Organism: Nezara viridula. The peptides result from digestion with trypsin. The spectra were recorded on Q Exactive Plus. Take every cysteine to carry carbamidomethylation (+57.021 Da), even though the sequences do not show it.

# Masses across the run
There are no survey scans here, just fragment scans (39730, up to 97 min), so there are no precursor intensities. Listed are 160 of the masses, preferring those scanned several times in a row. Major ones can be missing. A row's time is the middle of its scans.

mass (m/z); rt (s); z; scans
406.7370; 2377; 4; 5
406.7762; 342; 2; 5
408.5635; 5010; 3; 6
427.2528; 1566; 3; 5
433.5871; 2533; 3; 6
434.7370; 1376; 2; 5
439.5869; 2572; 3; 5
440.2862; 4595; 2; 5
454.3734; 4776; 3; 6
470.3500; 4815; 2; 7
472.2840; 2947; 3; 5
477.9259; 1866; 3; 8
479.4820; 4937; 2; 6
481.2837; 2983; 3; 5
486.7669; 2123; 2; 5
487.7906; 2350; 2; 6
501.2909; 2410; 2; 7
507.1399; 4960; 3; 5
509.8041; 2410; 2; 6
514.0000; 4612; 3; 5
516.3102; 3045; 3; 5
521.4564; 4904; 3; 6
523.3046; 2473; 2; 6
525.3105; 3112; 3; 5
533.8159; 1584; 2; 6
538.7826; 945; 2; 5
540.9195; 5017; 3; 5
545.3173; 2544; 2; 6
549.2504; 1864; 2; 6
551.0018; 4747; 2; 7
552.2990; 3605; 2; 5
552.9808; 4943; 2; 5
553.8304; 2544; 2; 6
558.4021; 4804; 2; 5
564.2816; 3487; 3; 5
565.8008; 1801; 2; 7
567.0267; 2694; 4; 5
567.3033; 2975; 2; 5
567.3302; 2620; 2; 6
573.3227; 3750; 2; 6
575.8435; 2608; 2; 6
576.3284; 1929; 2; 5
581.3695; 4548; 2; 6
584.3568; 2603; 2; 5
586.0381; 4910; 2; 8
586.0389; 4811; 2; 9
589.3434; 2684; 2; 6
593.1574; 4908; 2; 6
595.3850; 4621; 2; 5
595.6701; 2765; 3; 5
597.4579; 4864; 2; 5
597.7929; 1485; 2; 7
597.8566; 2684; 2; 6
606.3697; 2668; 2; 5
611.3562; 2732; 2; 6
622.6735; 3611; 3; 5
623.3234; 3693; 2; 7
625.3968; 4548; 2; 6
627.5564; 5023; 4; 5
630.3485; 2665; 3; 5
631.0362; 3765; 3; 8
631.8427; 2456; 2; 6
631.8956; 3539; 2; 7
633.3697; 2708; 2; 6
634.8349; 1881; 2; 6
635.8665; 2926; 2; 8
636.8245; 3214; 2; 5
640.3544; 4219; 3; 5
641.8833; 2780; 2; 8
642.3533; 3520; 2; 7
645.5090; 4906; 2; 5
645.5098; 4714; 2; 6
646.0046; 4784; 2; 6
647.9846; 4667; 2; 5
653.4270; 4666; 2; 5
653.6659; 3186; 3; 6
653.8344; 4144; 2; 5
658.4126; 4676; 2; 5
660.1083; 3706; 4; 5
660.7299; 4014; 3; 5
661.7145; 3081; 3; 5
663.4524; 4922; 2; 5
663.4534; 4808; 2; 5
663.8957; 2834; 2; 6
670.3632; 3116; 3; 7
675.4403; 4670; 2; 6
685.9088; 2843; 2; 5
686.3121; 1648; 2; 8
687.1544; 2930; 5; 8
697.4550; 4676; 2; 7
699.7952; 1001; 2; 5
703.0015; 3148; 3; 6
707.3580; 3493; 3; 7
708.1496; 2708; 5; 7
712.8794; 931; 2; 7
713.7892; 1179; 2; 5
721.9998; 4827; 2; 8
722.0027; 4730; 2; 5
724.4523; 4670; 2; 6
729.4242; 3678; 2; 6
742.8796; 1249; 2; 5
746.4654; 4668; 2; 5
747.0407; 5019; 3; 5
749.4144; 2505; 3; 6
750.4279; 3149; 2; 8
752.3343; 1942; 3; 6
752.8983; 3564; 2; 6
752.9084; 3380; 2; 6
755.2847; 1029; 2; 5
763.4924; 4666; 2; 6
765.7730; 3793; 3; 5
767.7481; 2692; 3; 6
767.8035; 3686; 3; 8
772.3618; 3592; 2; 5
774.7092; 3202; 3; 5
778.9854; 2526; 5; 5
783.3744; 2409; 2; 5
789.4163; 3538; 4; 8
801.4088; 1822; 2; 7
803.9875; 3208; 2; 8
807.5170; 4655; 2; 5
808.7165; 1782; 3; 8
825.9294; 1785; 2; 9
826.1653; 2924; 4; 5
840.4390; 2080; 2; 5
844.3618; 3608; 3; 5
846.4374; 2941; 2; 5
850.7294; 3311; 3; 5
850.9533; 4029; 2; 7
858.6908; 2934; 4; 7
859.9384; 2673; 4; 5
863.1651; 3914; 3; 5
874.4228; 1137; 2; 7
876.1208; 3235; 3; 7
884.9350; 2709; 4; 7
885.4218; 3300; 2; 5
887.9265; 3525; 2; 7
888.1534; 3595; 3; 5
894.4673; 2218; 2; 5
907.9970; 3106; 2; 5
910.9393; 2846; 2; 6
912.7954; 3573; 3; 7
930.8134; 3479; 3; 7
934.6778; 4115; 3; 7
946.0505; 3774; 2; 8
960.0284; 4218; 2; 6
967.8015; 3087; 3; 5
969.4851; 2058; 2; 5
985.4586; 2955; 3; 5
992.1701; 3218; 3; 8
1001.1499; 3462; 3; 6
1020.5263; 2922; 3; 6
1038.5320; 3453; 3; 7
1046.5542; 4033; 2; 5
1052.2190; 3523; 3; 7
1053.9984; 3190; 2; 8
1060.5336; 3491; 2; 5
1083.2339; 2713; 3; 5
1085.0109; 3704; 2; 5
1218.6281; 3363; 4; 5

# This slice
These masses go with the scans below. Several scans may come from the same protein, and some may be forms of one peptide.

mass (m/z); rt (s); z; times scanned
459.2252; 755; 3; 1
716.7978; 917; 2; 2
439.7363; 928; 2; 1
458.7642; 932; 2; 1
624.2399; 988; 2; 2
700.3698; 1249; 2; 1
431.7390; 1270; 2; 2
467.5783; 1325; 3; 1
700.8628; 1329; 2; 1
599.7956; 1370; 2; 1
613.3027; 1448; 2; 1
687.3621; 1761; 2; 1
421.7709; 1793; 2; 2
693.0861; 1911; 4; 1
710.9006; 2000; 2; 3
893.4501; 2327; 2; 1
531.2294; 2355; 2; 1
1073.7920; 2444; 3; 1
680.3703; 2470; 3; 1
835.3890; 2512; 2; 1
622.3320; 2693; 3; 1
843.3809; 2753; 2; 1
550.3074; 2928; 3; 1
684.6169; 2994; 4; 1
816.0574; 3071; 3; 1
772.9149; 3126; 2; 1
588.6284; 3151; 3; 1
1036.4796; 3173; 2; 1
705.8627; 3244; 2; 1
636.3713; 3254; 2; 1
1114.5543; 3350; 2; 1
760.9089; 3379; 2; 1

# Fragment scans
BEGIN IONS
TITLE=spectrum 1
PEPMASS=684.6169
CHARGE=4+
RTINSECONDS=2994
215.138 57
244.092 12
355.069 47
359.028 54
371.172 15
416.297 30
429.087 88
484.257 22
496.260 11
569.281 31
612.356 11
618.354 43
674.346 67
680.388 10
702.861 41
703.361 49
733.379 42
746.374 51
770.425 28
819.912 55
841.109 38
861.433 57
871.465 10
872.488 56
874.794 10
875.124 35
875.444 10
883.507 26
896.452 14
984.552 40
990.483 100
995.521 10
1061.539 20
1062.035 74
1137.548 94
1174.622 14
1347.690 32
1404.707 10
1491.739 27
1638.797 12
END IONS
Suggested sequence: ITTGLKPCLIFSGPLFEQDSDLKR 99%
Protein: Ribosome production factor 2 homolog (NEZAVI_LOCUS5228, A0A9P0EAW8)
Peak identities: [(990.48, "y8"), (1137.55, "y9"), (674.35, "y11^2+"), (215.14, "b2"), (861.43, "y7"), (819.91, "y14^2+"), (746.37, "y13^2+"), (703.36, "y12^2+ isotope"), (618.35, "y5"), (733.38, "y6"), (702.86, "y12^2+"), (984.55, "b9"), (841.11, "y22^3+"), (1347.69, "y11"), (569.28, "y9^2+"), (416.30, "y3"), (1491.74, "y13"), (484.26, "int(PCLI)"), (1061.54, "y18^2+"), (371.17, "int(PCL)"), (1638.80, "y14"), (244.09, "int(QD)"), (1404.71, "y12"), (871.47, "b8"), (874.79, "y23^3+")]

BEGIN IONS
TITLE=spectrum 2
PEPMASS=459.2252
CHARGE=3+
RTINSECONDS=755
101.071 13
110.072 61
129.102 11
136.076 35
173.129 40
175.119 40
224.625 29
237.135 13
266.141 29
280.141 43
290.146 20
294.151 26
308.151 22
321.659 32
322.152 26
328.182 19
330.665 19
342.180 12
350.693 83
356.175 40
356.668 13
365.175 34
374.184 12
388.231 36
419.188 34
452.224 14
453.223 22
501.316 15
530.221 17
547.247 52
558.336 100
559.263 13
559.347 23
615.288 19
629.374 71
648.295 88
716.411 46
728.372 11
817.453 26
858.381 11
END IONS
Suggested sequence: HKGEYLTQEDR 99%
Protein: Neurexin-4 (NEZAVI_LOCUS11836, A0A9P0HK71)
Peak identities: [(648.30, "y5"), (110.07, "Imm-H"), (547.25, "y4"), (356.18, "b6-NH3^2+"), (175.12, "y1"), (136.08, "Imm-Y"), (419.19, "y3"), (308.15, "b5^2+"), (453.22, "parent-H2O^3+"), (290.15, "y2"), (615.29, "b5"), (530.22, "y4-NH3"), (452.22, "b4"), (101.07, "Imm-Q"), (728.37, "b6")]
Another precursor seems to contribute: HVHGQTSAGINVR (3+), giving b2 237.14, y3 388.23, y4 501.32, y5 558.34, y6 629.37, y8 817.45

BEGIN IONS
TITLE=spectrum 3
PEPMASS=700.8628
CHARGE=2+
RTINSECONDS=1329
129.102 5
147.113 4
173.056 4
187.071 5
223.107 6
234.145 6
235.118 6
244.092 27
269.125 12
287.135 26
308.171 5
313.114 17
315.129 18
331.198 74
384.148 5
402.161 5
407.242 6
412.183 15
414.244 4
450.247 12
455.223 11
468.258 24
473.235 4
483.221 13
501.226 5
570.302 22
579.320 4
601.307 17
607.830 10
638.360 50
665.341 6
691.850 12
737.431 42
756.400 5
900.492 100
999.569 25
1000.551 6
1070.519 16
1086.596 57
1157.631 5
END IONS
Suggested sequence: AN[+0.9840]GASVYVGIHPSK 99%
Protein: KOW domain-containing protein (NEZAVI_LOCUS930, A0A9P0GVL9)
Peak identities: [(900.49, "y8"), (331.20, "y3"), (1086.60, "y10"), (638.36, "y6"), (737.43, "y7"), (244.09, "b3"), (287.14, "a4"), (999.57, "y9"), (468.26, "y4"), (315.13, "b4"), (1070.52, "b11"), (483.22, "b6-H2O"), (691.85, "parent-H2O^2+"), (450.25, "y4-H2O"), (607.83, "y12^2+"), (665.34, "y13^2+"), (235.12, "int(HP)"), (407.24, "int(VGIH)"), (234.15, "y2"), (308.17, "int(GIH)"), (384.15, "b5-H2O"), (187.07, "b2"), (402.16, "b5"), (129.10, "y1-H2O"), (501.23, "b6"), (1157.63, "y11"), (147.11, "y1"), (579.32, "y11^2+"), (473.24, "a6"), (173.06, "int(N[+0.9840]G)")]

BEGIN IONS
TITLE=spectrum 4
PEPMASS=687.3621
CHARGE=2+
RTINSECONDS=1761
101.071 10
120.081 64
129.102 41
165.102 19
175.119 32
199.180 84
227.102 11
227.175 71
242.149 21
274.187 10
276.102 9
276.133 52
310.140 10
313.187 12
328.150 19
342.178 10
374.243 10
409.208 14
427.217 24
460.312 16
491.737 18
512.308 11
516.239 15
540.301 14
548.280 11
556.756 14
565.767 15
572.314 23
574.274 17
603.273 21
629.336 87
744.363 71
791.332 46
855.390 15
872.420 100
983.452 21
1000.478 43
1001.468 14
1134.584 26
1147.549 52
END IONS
Suggested sequence: LLFQQDGPSNVR 99%
Protein: Neurexin-4 (NEZAVI_LOCUS11836, A0A9P0HK71)
Peak identities: [(872.42, "y8"), (629.34, "y6"), (199.18, "a2"), (227.18, "b2"), (744.36, "y7"), (120.08, "Imm-F"), (1147.55, "y10"), (276.13, "int(FQ)"), (1000.48, "y9"), (175.12, "y1"), (572.31, "y5"), (983.45, "y9-NH3"), (491.74, "y9-H2O^2+"), (574.27, "y10^2+"), (855.39, "y8-NH3"), (565.77, "y10-NH3^2+"), (374.24, "b3"), (101.07, "Imm-Q"), (274.19, "y2")]

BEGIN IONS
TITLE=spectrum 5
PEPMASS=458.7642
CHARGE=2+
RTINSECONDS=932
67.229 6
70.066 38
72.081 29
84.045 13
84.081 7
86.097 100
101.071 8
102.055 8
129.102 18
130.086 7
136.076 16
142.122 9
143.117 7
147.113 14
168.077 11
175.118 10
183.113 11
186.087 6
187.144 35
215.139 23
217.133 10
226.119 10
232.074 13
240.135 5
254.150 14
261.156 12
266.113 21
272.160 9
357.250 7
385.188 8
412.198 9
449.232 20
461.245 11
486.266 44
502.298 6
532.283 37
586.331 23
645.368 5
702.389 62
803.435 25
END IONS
Suggested sequence: ITGIATQGR 99%
Protein: Neurexin-4 (NEZAVI_LOCUS11836, A0A9P0HK71)
Peak identities: [(86.10, "Imm-L/I"), (702.39, "y7"), (532.28, "y5"), (187.14, "a2"), (803.44, "y8"), (215.14, "b2"), (254.15, "b3-H2O"), (84.05, "Imm-Q-NH3"), (461.25, "y4"), (175.12, "y1"), (272.16, "b3"), (101.07, "Imm-Q"), (186.09, "int(QG)"), (645.37, "y6")]

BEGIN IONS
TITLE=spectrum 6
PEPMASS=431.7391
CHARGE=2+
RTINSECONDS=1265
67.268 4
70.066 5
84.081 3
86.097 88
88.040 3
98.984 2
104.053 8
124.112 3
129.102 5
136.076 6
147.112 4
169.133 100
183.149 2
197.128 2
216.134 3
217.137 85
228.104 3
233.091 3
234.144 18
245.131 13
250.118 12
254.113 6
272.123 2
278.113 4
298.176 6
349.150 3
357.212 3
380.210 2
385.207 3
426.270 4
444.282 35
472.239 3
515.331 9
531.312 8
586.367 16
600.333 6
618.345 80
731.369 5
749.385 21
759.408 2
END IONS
Suggested sequence: LMSSPLSK 99%
Protein: KOW domain-containing protein (NEZAVI_LOCUS930, A0A9P0GVL9)
Peak identities: [(86.10, "Imm-L/I"), (217.14, "a2"), (618.35, "y6"), (444.28, "y4"), (749.39, "y7"), (234.14, "y2"), (245.13, "b2"), (104.05, "Imm-M"), (531.31, "y5"), (298.18, "int(SPL)"), (600.33, "y6-H2O"), (254.11, "int(SSP-H2O)"), (70.07, "Imm-P"), (731.37, "y7-H2O"), (129.10, "y1-H2O"), (426.27, "y4-H2O"), (147.11, "y1"), (216.13, "y2-H2O"), (84.08, "Imm-K-NH3"), (385.21, "int(SSPL)"), (272.12, "int(SSP)")]

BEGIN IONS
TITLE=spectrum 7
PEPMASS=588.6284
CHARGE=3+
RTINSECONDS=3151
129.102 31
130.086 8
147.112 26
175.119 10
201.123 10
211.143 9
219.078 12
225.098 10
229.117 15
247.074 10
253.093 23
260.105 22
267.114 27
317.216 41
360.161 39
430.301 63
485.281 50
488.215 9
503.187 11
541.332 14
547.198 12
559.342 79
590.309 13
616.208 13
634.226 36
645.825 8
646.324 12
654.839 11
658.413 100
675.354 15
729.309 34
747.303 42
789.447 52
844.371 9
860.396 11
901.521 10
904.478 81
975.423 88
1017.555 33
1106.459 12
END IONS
Suggested sequence: MYDHSILDMVELGIK 99%
Protein: Ribosome production factor 2 homolog (NEZAVI_LOCUS5228, A0A9P0EAW8)
Peak identities: [(658.41, "y6"), (975.42, "b8"), (904.48, "y8"), (559.34, "y5"), (430.30, "y4"), (789.45, "y7"), (747.30, "b6"), (317.22, "y3"), (634.23, "b5"), (729.31, "b6-H2O"), (1017.56, "y9"), (129.10, "y1-H2O"), (267.11, "a2"), (147.11, "y1"), (253.09, "int(DH)"), (229.12, "int(LD)"), (541.33, "y5-H2O"), (616.21, "b5-H2O"), (219.08, "int(DM-CO)"), (547.20, "b4"), (1106.46, "b9"), (503.19, "int(YDHS)"), (860.40, "b7"), (225.10, "int(HS)"), (201.12, "int(SI)"), (247.07, "int(DM)"), (488.22, "b8^2+"), (130.09, "y1-NH3")]

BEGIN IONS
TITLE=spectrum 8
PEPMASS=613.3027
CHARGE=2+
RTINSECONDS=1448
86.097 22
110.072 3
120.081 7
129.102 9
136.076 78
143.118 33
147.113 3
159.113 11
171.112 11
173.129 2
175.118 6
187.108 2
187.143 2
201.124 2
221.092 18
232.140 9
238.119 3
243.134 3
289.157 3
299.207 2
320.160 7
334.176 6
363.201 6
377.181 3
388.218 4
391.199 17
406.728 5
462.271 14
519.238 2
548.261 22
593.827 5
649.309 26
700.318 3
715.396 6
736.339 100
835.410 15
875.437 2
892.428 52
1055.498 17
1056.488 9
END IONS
Suggested sequence: GIYGVSTGCVGR 99%
Protein: Neurexin-4 (NEZAVI_LOCUS11836, A0A9P0HK71)
Peak identities: [(736.34, "y7"), (136.08, "Imm-Y"), (892.43, "y9"), (143.12, "a2"), (649.31, "y6"), (86.10, "Imm-L/I"), (548.26, "y5"), (221.09, "int(YG)"), (1055.50, "y10"), (391.20, "b4"), (835.41, "y8"), (171.11, "b2"), (159.11, "int(VS-CO)"), (232.14, "y2"), (320.16, "int(YGV)"), (334.18, "b3"), (175.12, "y1"), (363.20, "a4"), (187.11, "int(VS)")]

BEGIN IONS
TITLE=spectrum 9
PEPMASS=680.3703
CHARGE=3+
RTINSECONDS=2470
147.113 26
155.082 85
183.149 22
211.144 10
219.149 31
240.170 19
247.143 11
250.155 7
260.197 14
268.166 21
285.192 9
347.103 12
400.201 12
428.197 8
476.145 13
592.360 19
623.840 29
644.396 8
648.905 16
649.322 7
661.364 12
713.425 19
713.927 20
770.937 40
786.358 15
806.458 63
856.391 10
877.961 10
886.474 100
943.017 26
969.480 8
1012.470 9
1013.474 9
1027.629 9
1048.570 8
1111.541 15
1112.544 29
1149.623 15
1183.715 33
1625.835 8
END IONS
Suggested sequence: GPICADEIGVNLRPSSLIK 99%
Protein: Neurexin-4 (NEZAVI_LOCUS11836, A0A9P0HK71)
Peak identities: [(886.47, "y16^2+"), (155.08, "b2"), (806.46, "y15^2+"), (770.94, "y14^2+"), (1183.72, "y11"), (943.02, "y17^2+"), (147.11, "y1"), (183.15, "int(PI-CO)"), (268.17, "b3"), (713.93, "y13^2+ isotope"), (713.43, "y13^2+"), (592.36, "y11^2+"), (240.17, "a3"), (648.91, "y12^2+"), (260.20, "y2"), (476.15, "int(CADE)"), (347.10, "int(CAD)"), (400.20, "a4"), (661.36, "y18^3+"), (856.39, "b8"), (211.14, "int(PI)"), (877.96, "y16-NH3^2+"), (1027.63, "y9"), (1013.47, "b10 isotope"), (1012.47, "b10"), (644.40, "y6"), (428.20, "b4"), (250.16, "b3-H2O")]

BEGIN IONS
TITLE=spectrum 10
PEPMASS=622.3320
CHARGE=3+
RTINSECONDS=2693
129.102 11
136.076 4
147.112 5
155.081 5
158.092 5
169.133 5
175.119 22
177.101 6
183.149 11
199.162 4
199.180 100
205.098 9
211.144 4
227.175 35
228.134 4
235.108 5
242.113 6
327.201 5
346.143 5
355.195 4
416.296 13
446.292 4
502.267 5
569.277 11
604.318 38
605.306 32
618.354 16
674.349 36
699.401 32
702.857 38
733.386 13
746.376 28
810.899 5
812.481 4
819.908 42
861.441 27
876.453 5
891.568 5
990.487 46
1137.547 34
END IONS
Against scan 1, this peptide measures about 870.46 Da lighter. The peaks in common include scan 1's y7, y8, y9, y9^2+, y11^2+, y12^2+, y13^2+ and y14^2+.
Suggested sequence: LIFSGPLFEQDSDLKR 99%
Protein: Ribosome production factor 2 homolog (NEZAVI_LOCUS5228, A0A9P0EAW8)
Peak identities: [(199.18, "a2"), (990.49, "y8"), (819.91, "y14^2+"), (702.86, "y12^2+"), (674.35, "y11^2+"), (227.18, "b2"), (1137.55, "y9"), (746.38, "y13^2+"), (861.44, "y7"), (175.12, "y1"), (618.35, "y5"), (733.39, "y6"), (416.30, "y3"), (569.28, "y9^2+"), (183.15, "int(PL-CO)"), (242.11, "int(SGP)"), (235.11, "int(FS)"), (158.09, "y1-NH3"), (155.08, "int(GP)"), (810.90, "y14-H2O^2+"), (876.45, "y15^2+"), (211.14, "int(PL)"), (355.20, "int(SGPL)")]

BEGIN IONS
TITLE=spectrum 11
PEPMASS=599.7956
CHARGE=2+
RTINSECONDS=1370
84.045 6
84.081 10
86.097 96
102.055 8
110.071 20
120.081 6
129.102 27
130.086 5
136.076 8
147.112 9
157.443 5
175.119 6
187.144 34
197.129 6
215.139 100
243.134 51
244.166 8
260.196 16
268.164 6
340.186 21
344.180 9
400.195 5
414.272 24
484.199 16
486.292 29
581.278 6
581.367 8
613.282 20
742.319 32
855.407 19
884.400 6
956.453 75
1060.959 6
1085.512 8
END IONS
Suggested sequence: LETLESYSEK 99%
Protein: Helicase SKI2W (NEZAVI_LOCUS5594, A0A9P0H1B6)
Peak identities: [(215.14, "a2"), (86.10, "Imm-L/I"), (956.45, "y8"), (243.13, "b2"), (742.32, "y6"), (129.10, "y1-H2O"), (613.28, "y5"), (855.41, "y7"), (84.08, "Imm-K-NH3"), (147.11, "y1"), (344.18, "b3"), (136.08, "Imm-Y"), (102.06, "Imm-E"), (84.05, "Imm-E-H2O"), (130.09, "y1-NH3")]

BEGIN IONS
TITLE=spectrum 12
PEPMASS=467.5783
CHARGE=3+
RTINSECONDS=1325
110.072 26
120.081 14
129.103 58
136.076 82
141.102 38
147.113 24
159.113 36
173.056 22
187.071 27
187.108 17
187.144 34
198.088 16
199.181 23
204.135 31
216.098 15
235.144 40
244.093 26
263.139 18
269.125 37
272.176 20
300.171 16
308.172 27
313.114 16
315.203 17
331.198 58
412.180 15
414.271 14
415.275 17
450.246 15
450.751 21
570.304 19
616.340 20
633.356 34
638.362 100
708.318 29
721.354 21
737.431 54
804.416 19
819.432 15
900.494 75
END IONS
Same neutral mass as scan 3, in a different charge state and at about the same time. Recurring here: scan 3's b2, b3, y1, y3, y6, y7 and y8.
Suggested sequence: AN[+0.9840]GASVYVGIHPSK 98%
Protein: KOW domain-containing protein (NEZAVI_LOCUS930, A0A9P0GVL9)
Peak identities: [(638.36, "y6"), (136.08, "Imm-Y"), (900.49, "y8"), (129.10, "y1-H2O"), (331.20, "y3"), (737.43, "y7"), (235.14, "int(VY-CO)"), (159.11, "int(SV-CO)"), (308.17, "int(GIH)"), (187.07, "b2"), (244.09, "b3"), (110.07, "Imm-H"), (147.11, "y1"), (173.06, "int(N[+0.9840]G)"), (450.75, "y8^2+"), (263.14, "int(VY)"), (187.11, "int(SV)"), (216.10, "a3"), (450.25, "y4-H2O")]

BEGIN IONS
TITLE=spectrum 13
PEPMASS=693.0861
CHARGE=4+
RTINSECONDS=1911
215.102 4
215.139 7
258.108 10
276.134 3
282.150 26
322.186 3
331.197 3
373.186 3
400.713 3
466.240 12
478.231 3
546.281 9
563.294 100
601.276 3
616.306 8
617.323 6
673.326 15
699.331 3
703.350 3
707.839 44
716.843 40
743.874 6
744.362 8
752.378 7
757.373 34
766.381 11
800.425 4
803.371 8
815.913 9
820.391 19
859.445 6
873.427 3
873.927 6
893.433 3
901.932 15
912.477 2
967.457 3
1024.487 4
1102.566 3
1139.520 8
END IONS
Suggested sequence: TITVVHHANEENSVVDGFQEPGSFR 99%
Protein: Neurexin-4 (NEZAVI_LOCUS11836, A0A9P0HK71)
Peak identities: [(563.29, "y5"), (707.84, "b13-H2O^2+"), (716.84, "b13^2+"), (757.37, "b14-H2O^2+"), (282.15, "y5^2+"), (820.39, "y7"), (673.33, "b12^2+"), (901.93, "b17^2+"), (466.24, "y4"), (766.38, "b14^2+"), (258.11, "int(QE)"), (815.91, "b15^2+"), (803.37, "y7-NH3"), (616.31, "b11^2+"), (1139.52, "y10"), (215.14, "b2"), (873.93, "b16^2+ isotope"), (215.10, "int(VD)"), (1024.49, "y9"), (893.43, "b17-NH3^2+"), (967.46, "y8"), (873.43, "b16^2+"), (322.19, "y2"), (478.23, "b13^3+"), (1102.57, "b10"), (276.13, "int(FQ)")]

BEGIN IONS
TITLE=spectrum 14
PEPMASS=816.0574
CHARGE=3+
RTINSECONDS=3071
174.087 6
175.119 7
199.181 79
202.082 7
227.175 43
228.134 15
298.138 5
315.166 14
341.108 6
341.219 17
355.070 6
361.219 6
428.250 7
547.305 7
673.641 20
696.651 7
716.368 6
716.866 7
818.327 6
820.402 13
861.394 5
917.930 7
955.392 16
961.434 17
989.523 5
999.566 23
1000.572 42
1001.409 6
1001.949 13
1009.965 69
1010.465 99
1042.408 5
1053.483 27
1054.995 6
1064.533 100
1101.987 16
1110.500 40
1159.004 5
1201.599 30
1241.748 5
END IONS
Suggested sequence: LLNSPSNEENFHPFSWWVSR 99%
Protein: Neurexin-4 (NEZAVI_LOCUS11836, A0A9P0HK71)
Peak identities: [(1064.53, "y8"), (1010.47, "y16^2+ isotope"), (199.18, "a2"), (1009.97, "y16^2+"), (227.18, "b2"), (1110.50, "y18^2+"), (1201.60, "y9"), (1053.48, "y17^2+"), (341.22, "b3"), (961.43, "y15^2+"), (1101.99, "y18-NH3^2+"), (228.13, "int(LN)"), (315.17, "int(LNS)"), (820.40, "y6"), (175.12, "y1"), (202.08, "int(NS)"), (917.93, "y14^2+"), (547.31, "y4"), (428.25, "b4"), (174.09, "int(NS-CO)"), (361.22, "y3")]

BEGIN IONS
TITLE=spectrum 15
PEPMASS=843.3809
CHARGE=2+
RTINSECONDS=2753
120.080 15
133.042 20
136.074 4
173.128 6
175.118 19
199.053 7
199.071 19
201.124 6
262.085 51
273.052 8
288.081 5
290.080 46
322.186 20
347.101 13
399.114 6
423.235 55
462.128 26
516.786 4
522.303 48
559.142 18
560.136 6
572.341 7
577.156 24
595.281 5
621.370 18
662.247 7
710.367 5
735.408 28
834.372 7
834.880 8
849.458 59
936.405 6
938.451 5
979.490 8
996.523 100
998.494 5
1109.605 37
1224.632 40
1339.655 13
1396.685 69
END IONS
Suggested sequence: CEGDDLFNNVVTFR 99%
Protein: Neurexin-4 (NEZAVI_LOCUS11836, A0A9P0HK71)
Peak identities: [(996.52, "y8"), (1396.69, "y12"), (849.46, "y7"), (423.24, "y3"), (262.09, "a2"), (522.30, "y4"), (290.08, "b2"), (1224.63, "y10"), (1109.61, "y9"), (735.41, "y6"), (462.13, "b4"), (577.16, "b5"), (322.19, "y2"), (133.04, "a1"), (175.12, "y1"), (559.14, "b5-H2O"), (621.37, "y5"), (120.08, "Imm-F"), (1339.66, "y11"), (347.10, "b3"), (834.88, "parent-H2O^2+ isotope"), (979.49, "y8-NH3"), (834.37, "parent-H2O^2+"), (201.12, "int(VT)"), (173.13, "int(VT-CO)"), (288.08, "int(GDD)")]

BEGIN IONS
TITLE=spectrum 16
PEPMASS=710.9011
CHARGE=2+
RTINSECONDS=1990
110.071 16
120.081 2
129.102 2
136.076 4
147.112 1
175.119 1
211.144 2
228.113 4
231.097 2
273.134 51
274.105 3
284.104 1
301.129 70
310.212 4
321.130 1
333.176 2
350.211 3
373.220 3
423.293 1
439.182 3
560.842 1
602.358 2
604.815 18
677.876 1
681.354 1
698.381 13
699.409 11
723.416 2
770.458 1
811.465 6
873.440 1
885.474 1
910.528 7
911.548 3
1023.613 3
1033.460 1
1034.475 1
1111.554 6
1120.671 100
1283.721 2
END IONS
Suggested sequence: unassigned

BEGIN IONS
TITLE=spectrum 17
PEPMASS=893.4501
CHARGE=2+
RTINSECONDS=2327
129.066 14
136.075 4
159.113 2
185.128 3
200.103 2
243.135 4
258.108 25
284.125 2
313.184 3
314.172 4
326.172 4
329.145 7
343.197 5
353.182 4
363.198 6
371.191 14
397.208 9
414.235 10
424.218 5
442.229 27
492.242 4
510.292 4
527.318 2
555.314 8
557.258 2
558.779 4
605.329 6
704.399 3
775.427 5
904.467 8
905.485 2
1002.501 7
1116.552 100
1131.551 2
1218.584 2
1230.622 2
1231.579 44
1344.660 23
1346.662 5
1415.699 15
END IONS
Suggested sequence: GAELALDPDEAVIESTR 99%
Protein: Neurexin-4 (NEZAVI_LOCUS11836, A0A9P0HK71)
Peak identities: [(1116.55, "y10"), (1231.58, "y11"), (442.23, "b5"), (258.11, "b3"), (1344.66, "y12"), (1415.70, "y13"), (371.19, "b4"), (129.07, "b2"), (414.24, "a5"), (397.21, "int(ALDP)"), (555.31, "b6"), (904.47, "y8"), (605.33, "y5"), (363.20, "y3"), (775.43, "y7"), (424.22, "b5-H2O"), (343.20, "a4"), (558.78, "y10^2+"), (492.24, "y4"), (353.18, "b4-H2O"), (243.14, "int(EL)"), (314.17, "int(AEL)"), (326.17, "int(LDP)"), (704.40, "y6"), (185.13, "int(LA)"), (527.32, "a6")]

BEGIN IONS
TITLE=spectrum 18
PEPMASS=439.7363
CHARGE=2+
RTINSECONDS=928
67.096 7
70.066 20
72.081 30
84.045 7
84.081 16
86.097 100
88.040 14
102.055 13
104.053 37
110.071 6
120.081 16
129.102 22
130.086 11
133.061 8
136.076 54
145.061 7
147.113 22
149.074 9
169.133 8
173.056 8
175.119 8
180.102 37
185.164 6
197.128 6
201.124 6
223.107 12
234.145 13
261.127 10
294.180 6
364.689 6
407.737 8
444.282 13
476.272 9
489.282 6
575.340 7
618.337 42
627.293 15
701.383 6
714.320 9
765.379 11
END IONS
Compared with scan 6, this peptide measures about 15.99 Da heavier. Recurring here: scan 6's y1, y2 and y4. Moved by the same mass: scan 6's b2 to 261.13, y7 to 765.38.
Suggested sequence: LM[+15.9949]SSPLSK 99%
Protein: KOW domain-containing protein (NEZAVI_LOCUS930, A0A9P0GVL9)
Peak identities: [(86.10, "Imm-L/I"), (104.05, "Imm-M"), (129.10, "y1-H2O"), (147.11, "y1"), (70.07, "Imm-P"), (84.08, "Imm-K-NH3"), (444.28, "y4"), (234.15, "y2"), (130.09, "y1-NH3"), (765.38, "y7"), (261.13, "b2"), (407.74, "parent-CH4SO^2+"), (201.12, "int(LS)"), (701.38, "y7-CH4SO"), (197.13, "b2-CH4SO")]

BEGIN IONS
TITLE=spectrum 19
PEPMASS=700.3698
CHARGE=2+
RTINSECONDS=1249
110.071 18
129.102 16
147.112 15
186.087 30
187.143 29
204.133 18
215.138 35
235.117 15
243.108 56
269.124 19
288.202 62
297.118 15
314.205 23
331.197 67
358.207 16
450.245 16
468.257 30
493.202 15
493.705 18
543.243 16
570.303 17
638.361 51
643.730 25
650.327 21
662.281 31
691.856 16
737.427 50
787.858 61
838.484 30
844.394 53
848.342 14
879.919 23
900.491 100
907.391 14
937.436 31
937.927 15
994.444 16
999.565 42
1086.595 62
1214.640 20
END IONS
Against scan 3, this peptide measures about 0.99 Da lighter. The peaks in common include scan 3's y1, y3, y4, y6, y7, y8, y9 and y10. Shifted by that mass: that scan's b2 to 186.09, b3 to 243.11.
Suggested sequence: ANGASVYVGIHPSK 99%
Protein: KOW domain-containing protein (NEZAVI_LOCUS930, A0A9P0GVL9)
Peak identities: [(900.49, "y8"), (331.20, "y3"), (1086.60, "y10"), (243.11, "b3"), (638.36, "y6"), (737.43, "y7"), (999.57, "y9"), (186.09, "b2"), (468.26, "y4"), (1214.64, "y12"), (110.07, "Imm-H"), (570.30, "y11-H2O^2+"), (691.86, "parent-NH3^2+"), (450.25, "y4-H2O"), (129.10, "y1-H2O"), (147.11, "y1"), (297.12, "b4-NH3"), (235.12, "int(HP)")]

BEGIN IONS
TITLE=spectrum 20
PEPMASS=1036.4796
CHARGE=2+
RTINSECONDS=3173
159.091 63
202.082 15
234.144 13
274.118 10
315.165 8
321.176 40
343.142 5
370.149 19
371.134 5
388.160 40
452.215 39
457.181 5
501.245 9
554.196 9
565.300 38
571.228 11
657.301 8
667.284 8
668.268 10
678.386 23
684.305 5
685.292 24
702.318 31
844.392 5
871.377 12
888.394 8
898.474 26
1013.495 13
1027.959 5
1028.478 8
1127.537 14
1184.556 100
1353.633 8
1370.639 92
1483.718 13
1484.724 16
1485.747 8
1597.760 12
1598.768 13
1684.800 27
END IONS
Suggested sequence: DGDGPFLVNEYGKAEMAMK 60%
Protein: Helicase SKI2W (NEZAVI_LOCUS5594, A0A9P0H1B6), if the peptide is right
Peak identities: [(1370.64, "y12"), (702.32, "b7"), (1484.72, "y13 isotope"), (1483.72, "y13"), (1353.63, "y12-NH3"), (1028.48, "y9"), (684.31, "b7-H2O"), (1027.96, "parent-NH3^2+")]

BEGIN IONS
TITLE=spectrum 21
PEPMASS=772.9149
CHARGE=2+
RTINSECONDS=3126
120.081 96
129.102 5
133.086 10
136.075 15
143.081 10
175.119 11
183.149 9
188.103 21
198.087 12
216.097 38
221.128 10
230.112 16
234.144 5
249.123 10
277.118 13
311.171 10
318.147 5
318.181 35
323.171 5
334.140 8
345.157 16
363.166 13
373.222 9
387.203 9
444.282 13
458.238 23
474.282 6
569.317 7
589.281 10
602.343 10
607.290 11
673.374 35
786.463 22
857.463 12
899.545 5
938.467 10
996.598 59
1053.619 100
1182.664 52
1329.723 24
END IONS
Suggested sequence: NTFEGPIIAQWIR 99%
Protein: Neurexin-4 (NEZAVI_LOCUS11836, A0A9P0HK71)
Peak identities: [(1053.62, "y9"), (120.08, "Imm-F"), (996.60, "y8"), (1182.66, "y10"), (216.10, "b2"), (673.37, "y5"), (1329.72, "y11"), (786.46, "y6"), (188.10, "a2"), (345.16, "b3-H2O"), (277.12, "int(FE)"), (363.17, "b3"), (198.09, "b2-H2O"), (175.12, "y1"), (221.13, "int(TF-CO)"), (602.34, "y4"), (249.12, "int(TF)"), (334.14, "int(FEG)"), (474.28, "y3"), (899.55, "y7")]

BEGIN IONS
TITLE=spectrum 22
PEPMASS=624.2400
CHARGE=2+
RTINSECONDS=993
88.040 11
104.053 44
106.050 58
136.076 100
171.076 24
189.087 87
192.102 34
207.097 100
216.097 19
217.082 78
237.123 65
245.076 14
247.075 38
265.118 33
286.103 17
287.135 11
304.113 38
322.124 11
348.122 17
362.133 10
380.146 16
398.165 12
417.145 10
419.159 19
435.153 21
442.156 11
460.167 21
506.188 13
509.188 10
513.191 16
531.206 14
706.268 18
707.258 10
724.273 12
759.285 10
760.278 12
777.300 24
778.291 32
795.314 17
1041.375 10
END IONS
Suggested sequence: YTDENTAMDTS 99%
Protein: KOW domain-containing protein (NEZAVI_LOCUS930, A0A9P0GVL9)
Peak identities: [(207.10, "y2"), (136.08, "Imm-Y"), (189.09, "y2-H2O"), (217.08, "int(TD)"), (237.12, "a2"), (106.05, "y1"), (104.05, "Imm-M"), (304.11, "y3-H2O"), (247.08, "int(MD)"), (265.12, "b2"), (778.29, "b7-NH3"), (777.30, "b7-H2O"), (460.17, "int(TDEN)"), (435.15, "y4-H2O"), (419.16, "int(TAMD)"), (216.10, "int(NT)"), (706.27, "b6-H2O"), (795.31, "b7"), (348.12, "int(MDT)"), (380.15, "b3"), (245.08, "int(DE)"), (506.19, "y5-H2O"), (724.27, "b6"), (287.14, "int(NTA)"), (322.12, "y3"), (88.04, "y1-H2O"), (707.26, "b6-NH3"), (1041.38, "b9"), (362.13, "b3-H2O"), (509.19, "b4")]

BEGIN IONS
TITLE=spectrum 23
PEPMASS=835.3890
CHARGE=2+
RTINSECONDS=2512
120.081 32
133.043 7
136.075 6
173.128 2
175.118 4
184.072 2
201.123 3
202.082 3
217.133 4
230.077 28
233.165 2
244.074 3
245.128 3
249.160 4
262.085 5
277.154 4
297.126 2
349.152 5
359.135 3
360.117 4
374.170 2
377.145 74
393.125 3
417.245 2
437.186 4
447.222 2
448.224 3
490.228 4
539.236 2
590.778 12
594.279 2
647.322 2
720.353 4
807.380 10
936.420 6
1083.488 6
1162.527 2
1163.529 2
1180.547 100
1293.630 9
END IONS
Suggested sequence: NDFLPFESSSEIER 99%
Protein: Ribosome production factor 2 homolog (NEZAVI_LOCUS5228, A0A9P0EAW8)
Peak identities: [(1180.55, "y10"), (377.15, "b3"), (120.08, "Imm-F"), (230.08, "b2"), (590.78, "y10^2+"), (807.38, "y7"), (1293.63, "y11"), (936.42, "y8"), (1083.49, "y9"), (349.15, "a3"), (360.12, "b3-NH3"), (175.12, "y1"), (490.23, "b4"), (720.35, "y6"), (217.13, "int(PF-CO)"), (202.08, "a2"), (245.13, "int(PF)"), (359.14, "b3-H2O"), (1163.53, "y10-NH3"), (374.17, "int(PFE)"), (417.25, "y3"), (647.32, "y11^2+"), (1162.53, "y10-H2O")]

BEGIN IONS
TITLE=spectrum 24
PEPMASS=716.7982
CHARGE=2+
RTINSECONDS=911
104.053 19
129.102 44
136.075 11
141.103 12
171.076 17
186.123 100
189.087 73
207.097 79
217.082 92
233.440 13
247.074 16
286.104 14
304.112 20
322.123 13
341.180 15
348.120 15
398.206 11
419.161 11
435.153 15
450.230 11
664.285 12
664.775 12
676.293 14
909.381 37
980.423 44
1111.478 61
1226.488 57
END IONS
Compared with scan 22, the neutral mass is about 185.12 Da heavier. Shared peaks include that scan's y2 and y3. Shifted by that mass: scan 22's b2 to 450.23 (b4 here), b6 to 909.38 (b8 here), b7 to 980.42 (b9 here), b9 to 1226.49 (b11 here).
Suggested sequence: GKYTDENTAMDTS 99%
Protein: KOW domain-containing protein (NEZAVI_LOCUS930, A0A9P0GVL9)
Peak identities: [(186.12, "b2"), (217.08, "int(TD)"), (207.10, "y2"), (189.09, "y2-H2O"), (1111.48, "b10"), (1226.49, "b11"), (980.42, "b9"), (909.38, "b8"), (304.11, "y3-H2O"), (104.05, "Imm-M"), (247.07, "int(MD)"), (435.15, "y4-H2O"), (348.12, "int(MDT)"), (676.29, "b6-H2O"), (322.12, "y3"), (664.29, "b12^2+"), (450.23, "b4"), (136.08, "Imm-Y")]

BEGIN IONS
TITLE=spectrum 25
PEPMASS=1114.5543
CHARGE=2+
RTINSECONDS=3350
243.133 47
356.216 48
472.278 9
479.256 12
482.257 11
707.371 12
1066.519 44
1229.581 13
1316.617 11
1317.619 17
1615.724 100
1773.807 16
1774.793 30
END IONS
Suggested sequence: IELVGTPAMSYPFDLDGFQK 90%
Protein: Helicase SKI2W (NEZAVI_LOCUS5594, A0A9P0H1B6)
Peak identities: [(1615.72, "y14"), (356.22, "b3"), (243.13, "b2"), (1066.52, "y9"), (1317.62, "y11 isotope"), (1773.81, "y16"), (1229.58, "y10"), (707.37, "y6"), (479.26, "y4"), (1316.62, "y11")]

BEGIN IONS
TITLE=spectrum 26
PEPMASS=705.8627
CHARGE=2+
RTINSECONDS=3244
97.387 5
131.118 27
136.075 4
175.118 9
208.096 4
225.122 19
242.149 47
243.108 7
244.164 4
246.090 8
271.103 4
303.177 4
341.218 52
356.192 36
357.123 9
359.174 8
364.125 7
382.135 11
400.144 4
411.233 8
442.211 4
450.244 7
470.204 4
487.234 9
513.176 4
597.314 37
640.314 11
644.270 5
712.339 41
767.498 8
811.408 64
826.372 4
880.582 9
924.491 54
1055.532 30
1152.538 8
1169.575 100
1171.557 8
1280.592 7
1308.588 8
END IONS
Suggested sequence: IQNMLVDFFQR 99%
Protein: Ribosome production factor 2 homolog (NEZAVI_LOCUS5228, A0A9P0EAW8)
Peak identities: [(1169.58, "y9"), (811.41, "y6"), (924.49, "y7"), (242.15, "b2"), (712.34, "y5"), (597.31, "y4"), (356.19, "b3"), (1055.53, "y8"), (225.12, "b2-NH3"), (640.31, "y10-H2O^2+"), (175.12, "y1"), (487.23, "b4"), (1152.54, "y9-NH3"), (359.17, "int(NML)"), (246.09, "int(NM)"), (450.24, "y3"), (243.11, "int(QN)"), (303.18, "y2"), (470.20, "b4-NH3")]

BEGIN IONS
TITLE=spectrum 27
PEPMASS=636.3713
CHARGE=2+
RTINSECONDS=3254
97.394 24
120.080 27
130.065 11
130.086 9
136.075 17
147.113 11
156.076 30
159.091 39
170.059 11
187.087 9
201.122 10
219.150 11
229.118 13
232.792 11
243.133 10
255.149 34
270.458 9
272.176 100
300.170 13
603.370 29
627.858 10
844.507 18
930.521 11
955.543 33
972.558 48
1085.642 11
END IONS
Suggested sequence: WIQQLLETLK 99%
Protein: Helicase SKI2W (NEZAVI_LOCUS5594, A0A9P0H1B6)
Peak identities: [(272.18, "a2"), (972.56, "y8"), (159.09, "Imm-W"), (955.54, "y8-NH3"), (603.37, "y5"), (844.51, "y7"), (300.17, "b2"), (1085.64, "y9"), (147.11, "y1"), (627.86, "parent-NH3^2+"), (243.13, "int(LE)"), (130.09, "y1-NH3")]

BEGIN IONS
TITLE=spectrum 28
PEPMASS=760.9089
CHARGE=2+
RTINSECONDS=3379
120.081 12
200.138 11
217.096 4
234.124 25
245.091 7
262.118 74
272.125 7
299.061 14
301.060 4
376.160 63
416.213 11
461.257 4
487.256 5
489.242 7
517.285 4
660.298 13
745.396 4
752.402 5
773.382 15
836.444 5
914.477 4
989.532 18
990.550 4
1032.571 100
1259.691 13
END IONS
Suggested sequence: NFNIPVNFSDILK 90%
Protein: Transmembrane protein 69 (NEZAVI_LOCUS13048, A0A9P0MW67)
Peak identities: [(1032.57, "y9"), (262.12, "b2"), (376.16, "b3"), (234.12, "a2"), (660.30, "int(PVNFSD)"), (1259.69, "y11"), (120.08, "Imm-F"), (489.24, "b4"), (245.09, "b2-NH3"), (836.44, "y7")]

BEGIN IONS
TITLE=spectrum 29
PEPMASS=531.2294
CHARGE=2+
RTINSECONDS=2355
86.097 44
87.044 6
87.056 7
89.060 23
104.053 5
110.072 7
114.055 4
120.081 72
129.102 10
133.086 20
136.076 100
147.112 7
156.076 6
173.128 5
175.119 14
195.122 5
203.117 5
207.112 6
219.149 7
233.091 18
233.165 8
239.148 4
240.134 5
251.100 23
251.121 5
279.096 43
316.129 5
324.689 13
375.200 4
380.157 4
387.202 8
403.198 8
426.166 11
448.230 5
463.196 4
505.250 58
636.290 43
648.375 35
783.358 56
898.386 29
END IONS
Suggested sequence: YDFMGSWR 99%
Protein: Neurexin-4 (NEZAVI_LOCUS11836, A0A9P0HK71)
Peak identities: [(136.08, "Imm-Y"), (120.08, "Imm-F"), (505.25, "y4"), (783.36, "y6"), (636.29, "y5"), (279.10, "b2"), (898.39, "y7"), (251.10, "a2"), (175.12, "y1"), (426.17, "b3"), (448.23, "y3"), (104.05, "Imm-M")]

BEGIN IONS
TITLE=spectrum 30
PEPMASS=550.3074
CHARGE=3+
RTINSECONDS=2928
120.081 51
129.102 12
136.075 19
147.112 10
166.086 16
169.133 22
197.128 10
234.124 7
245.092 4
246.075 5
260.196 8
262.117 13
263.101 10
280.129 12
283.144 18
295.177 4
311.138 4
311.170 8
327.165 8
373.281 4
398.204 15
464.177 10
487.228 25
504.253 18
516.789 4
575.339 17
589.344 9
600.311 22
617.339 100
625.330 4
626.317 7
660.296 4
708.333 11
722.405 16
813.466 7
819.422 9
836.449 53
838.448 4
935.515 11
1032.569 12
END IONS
Relative to scan 28, the neutral mass is about 128.10 Da heavier. The peaks in common include scan 28's y7 and y9. Shifted by that mass: that scan's b3 to 504.25 (b4 here), b4 to 617.34 (b5 here).
Suggested sequence: KNFNIPVNFSDILK 99%
Protein: Transmembrane protein 69 (NEZAVI_LOCUS13048, A0A9P0MW67)
Peak identities: [(617.34, "b5"), (836.45, "y7"), (120.08, "Imm-F"), (487.23, "b4-NH3"), (600.31, "b5-NH3"), (169.13, "int(PV-CO)"), (504.25, "b4"), (575.34, "y5"), (722.41, "y6"), (262.12, "int(NF)"), (129.10, "y1-H2O"), (1032.57, "y9"), (935.52, "y8"), (147.11, "y1"), (197.13, "int(PV)"), (464.18, "int(NFSD)"), (589.34, "a5"), (819.42, "y7-NH3"), (260.20, "y2"), (311.17, "int(PVN)"), (813.47, "b7"), (234.12, "int(NF-CO)"), (373.28, "y3"), (516.79, "y9^2+"), (660.30, "int(PVNFSD)")]

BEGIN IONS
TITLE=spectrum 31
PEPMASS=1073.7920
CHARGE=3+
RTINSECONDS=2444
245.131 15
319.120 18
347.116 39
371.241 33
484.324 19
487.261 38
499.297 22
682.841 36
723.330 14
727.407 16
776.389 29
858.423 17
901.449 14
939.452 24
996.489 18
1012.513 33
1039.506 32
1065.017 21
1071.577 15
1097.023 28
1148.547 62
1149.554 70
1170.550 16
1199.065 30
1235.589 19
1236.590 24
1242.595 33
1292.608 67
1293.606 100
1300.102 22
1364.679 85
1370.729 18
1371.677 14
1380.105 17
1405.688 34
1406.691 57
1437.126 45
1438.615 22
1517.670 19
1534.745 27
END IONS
Suggested sequence: WCNCDSGFDSFQTDEGELTDKNELPVR 99%
Protein: Neurexin-4 (NEZAVI_LOCUS11836, A0A9P0HK71)
Peak identities: [(1437.13, "y25^2+"), (347.12, "b2"), (1242.60, "y22^2+"), (371.24, "y3"), (1039.51, "y18^2+"), (1199.07, "y21^2+"), (1097.02, "y19^2+"), (1300.10, "y23^2+"), (484.32, "y4"), (1370.73, "y12"), (319.12, "a2"), (858.42, "y15^2+"), (1380.11, "y24^2+"), (1170.55, "y20^2+"), (727.41, "y6"), (1071.58, "y9")]
Another precursor seems to contribute: TENGPLQLGSPSAFCSPINR (2+), giving y4 499.30, y10 1148.55, y11 1235.59, y12 1292.61, y13 1405.69

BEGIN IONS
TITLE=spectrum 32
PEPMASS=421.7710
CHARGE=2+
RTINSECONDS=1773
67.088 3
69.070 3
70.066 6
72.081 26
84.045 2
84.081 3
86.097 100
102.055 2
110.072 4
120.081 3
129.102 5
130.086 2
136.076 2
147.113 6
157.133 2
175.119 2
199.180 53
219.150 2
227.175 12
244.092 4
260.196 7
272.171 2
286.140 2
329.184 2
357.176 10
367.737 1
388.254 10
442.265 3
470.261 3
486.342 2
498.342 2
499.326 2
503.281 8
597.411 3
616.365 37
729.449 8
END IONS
Suggested sequence: IILDGALK 99%
Protein: Neurexin-4 (NEZAVI_LOCUS11836, A0A9P0HK71)
Peak identities: [(86.10, "Imm-L/I"), (199.18, "a2"), (616.37, "y6"), (227.18, "b2"), (388.25, "y4"), (357.18, "int(LDGA)"), (729.45, "y7"), (503.28, "y5"), (260.20, "y2"), (147.11, "y1"), (129.10, "y1-H2O"), (244.09, "int(DGA)"), (84.08, "Imm-K-NH3"), (286.14, "int(LDG)"), (130.09, "y1-NH3")]

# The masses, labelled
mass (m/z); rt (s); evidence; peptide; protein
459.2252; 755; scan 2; HKGEYLTQEDR; Neurexin-4 (A0A9P0HK71)
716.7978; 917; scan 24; GKYTDENTAMDTS; KOW domain-containing protein (A0A9P0GVL9)
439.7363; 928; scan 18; LM[+15.9949]SSPLSK; KOW domain-containing protein (A0A9P0GVL9)
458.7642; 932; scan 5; ITGIATQGR; Neurexin-4 (A0A9P0HK71)
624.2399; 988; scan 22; YTDENTAMDTS; KOW domain-containing protein (A0A9P0GVL9)
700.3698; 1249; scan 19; ANGASVYVGIHPSK; KOW domain-containing protein (A0A9P0GVL9)
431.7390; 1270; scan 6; LMSSPLSK; KOW domain-containing protein (A0A9P0GVL9)
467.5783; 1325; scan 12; AN[+0.9840]GASVYVGIHPSK; KOW domain-containing protein (A0A9P0GVL9)
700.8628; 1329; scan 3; AN[+0.9840]GASVYVGIHPSK; KOW domain-containing protein (A0A9P0GVL9)
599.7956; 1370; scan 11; LETLESYSEK; Helicase SKI2W (A0A9P0H1B6)
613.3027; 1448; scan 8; GIYGVSTGCVGR; Neurexin-4 (A0A9P0HK71)
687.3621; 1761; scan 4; LLFQQDGPSNVR; Neurexin-4 (A0A9P0HK71)
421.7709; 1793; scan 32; IILDGALK; Neurexin-4 (A0A9P0HK71)
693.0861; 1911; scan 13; TITVVHHANEENSVVDGFQEPGSFR; Neurexin-4 (A0A9P0HK71)
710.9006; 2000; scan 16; unknown; -
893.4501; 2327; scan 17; GAELALDPDEAVIESTR; Neurexin-4 (A0A9P0HK71)
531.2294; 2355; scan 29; YDFMGSWR; Neurexin-4 (A0A9P0HK71)
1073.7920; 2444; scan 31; WCNCDSGFDSFQTDEGELTDKNELPVR; Neurexin-4 (A0A9P0HK71)
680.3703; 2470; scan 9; GPICADEIGVNLRPSSLIK; Neurexin-4 (A0A9P0HK71)
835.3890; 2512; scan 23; NDFLPFESSSEIER; Ribosome production factor 2 homolog (A0A9P0EAW8)
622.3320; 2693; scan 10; LIFSGPLFEQDSDLKR; Ribosome production factor 2 homolog (A0A9P0EAW8)
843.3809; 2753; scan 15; CEGDDLFNNVVTFR; Neurexin-4 (A0A9P0HK71)
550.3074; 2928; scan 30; KNFNIPVNFSDILK; Transmembrane protein 69 (A0A9P0MW67)
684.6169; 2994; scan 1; ITTGLKPCLIFSGPLFEQDSDLKR; Ribosome production factor 2 homolog (A0A9P0EAW8)
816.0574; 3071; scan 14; LLNSPSNEENFHPFSWWVSR; Neurexin-4 (A0A9P0HK71)
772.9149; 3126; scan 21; NTFEGPIIAQWIR; Neurexin-4 (A0A9P0HK71)
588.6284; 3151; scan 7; MYDHSILDMVELGIK; Ribosome production factor 2 homolog (A0A9P0EAW8)
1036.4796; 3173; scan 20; DGDGPFLVNEYGKAEMAMK (uncertain); Helicase SKI2W (A0A9P0H1B6), if the peptide is right
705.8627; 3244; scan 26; IQNMLVDFFQR; Ribosome production factor 2 homolog (A0A9P0EAW8)
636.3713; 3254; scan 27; WIQQLLETLK; Helicase SKI2W (A0A9P0H1B6)
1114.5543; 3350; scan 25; IELVGTPAMSYPFDLDGFQK; Helicase SKI2W (A0A9P0H1B6)
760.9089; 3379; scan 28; NFNIPVNFSDILK; Transmembrane protein 69 (A0A9P0MW67)

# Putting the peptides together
- Scans 1, 7, 10, 23 and 26: 5 peptides of Ribosome production factor 2 homolog (NEZAVI_LOCUS5228, A0A9P0EAW8). These scans cover residues 64-77, 105-119 and 132-166 of its 303 residues.
- Scans 2, 4, 5, 8, 9, 13, 14, 15, 17, 21, 29, 31 and 32: 13 peptides of Neurexin-4 (NEZAVI_LOCUS11836, A0A9P0HK71). These scans cover residues 79-87, 133-145, 609-633, 668-687, 719-745, 770-783, 875-882, 936-947, 977-1003, 1143-1154 and 1227-1254 of its 1266 residues.
- Scans 3, 6, 12, 18, 19, 22 and 24: 4 peptides of KOW domain-containing protein (NEZAVI_LOCUS930, A0A9P0GVL9). These scans cover residues 29-36, 90-103 and 135-147 of its 147 residues.
- Scans 11, 25 and 27: 3 peptides of Helicase SKI2W (NEZAVI_LOCUS5594, A0A9P0H1B6). These scans cover residues 640-649, 1051-1070 and 1998-2007 of its 2047 residues. Scan 20 may belong here too.
- Scans 28 and 30: 2 peptides of Transmembrane protein 69 (NEZAVI_LOCUS13048, A0A9P0MW67). These scans cover residues 66-79 of its 233 residues.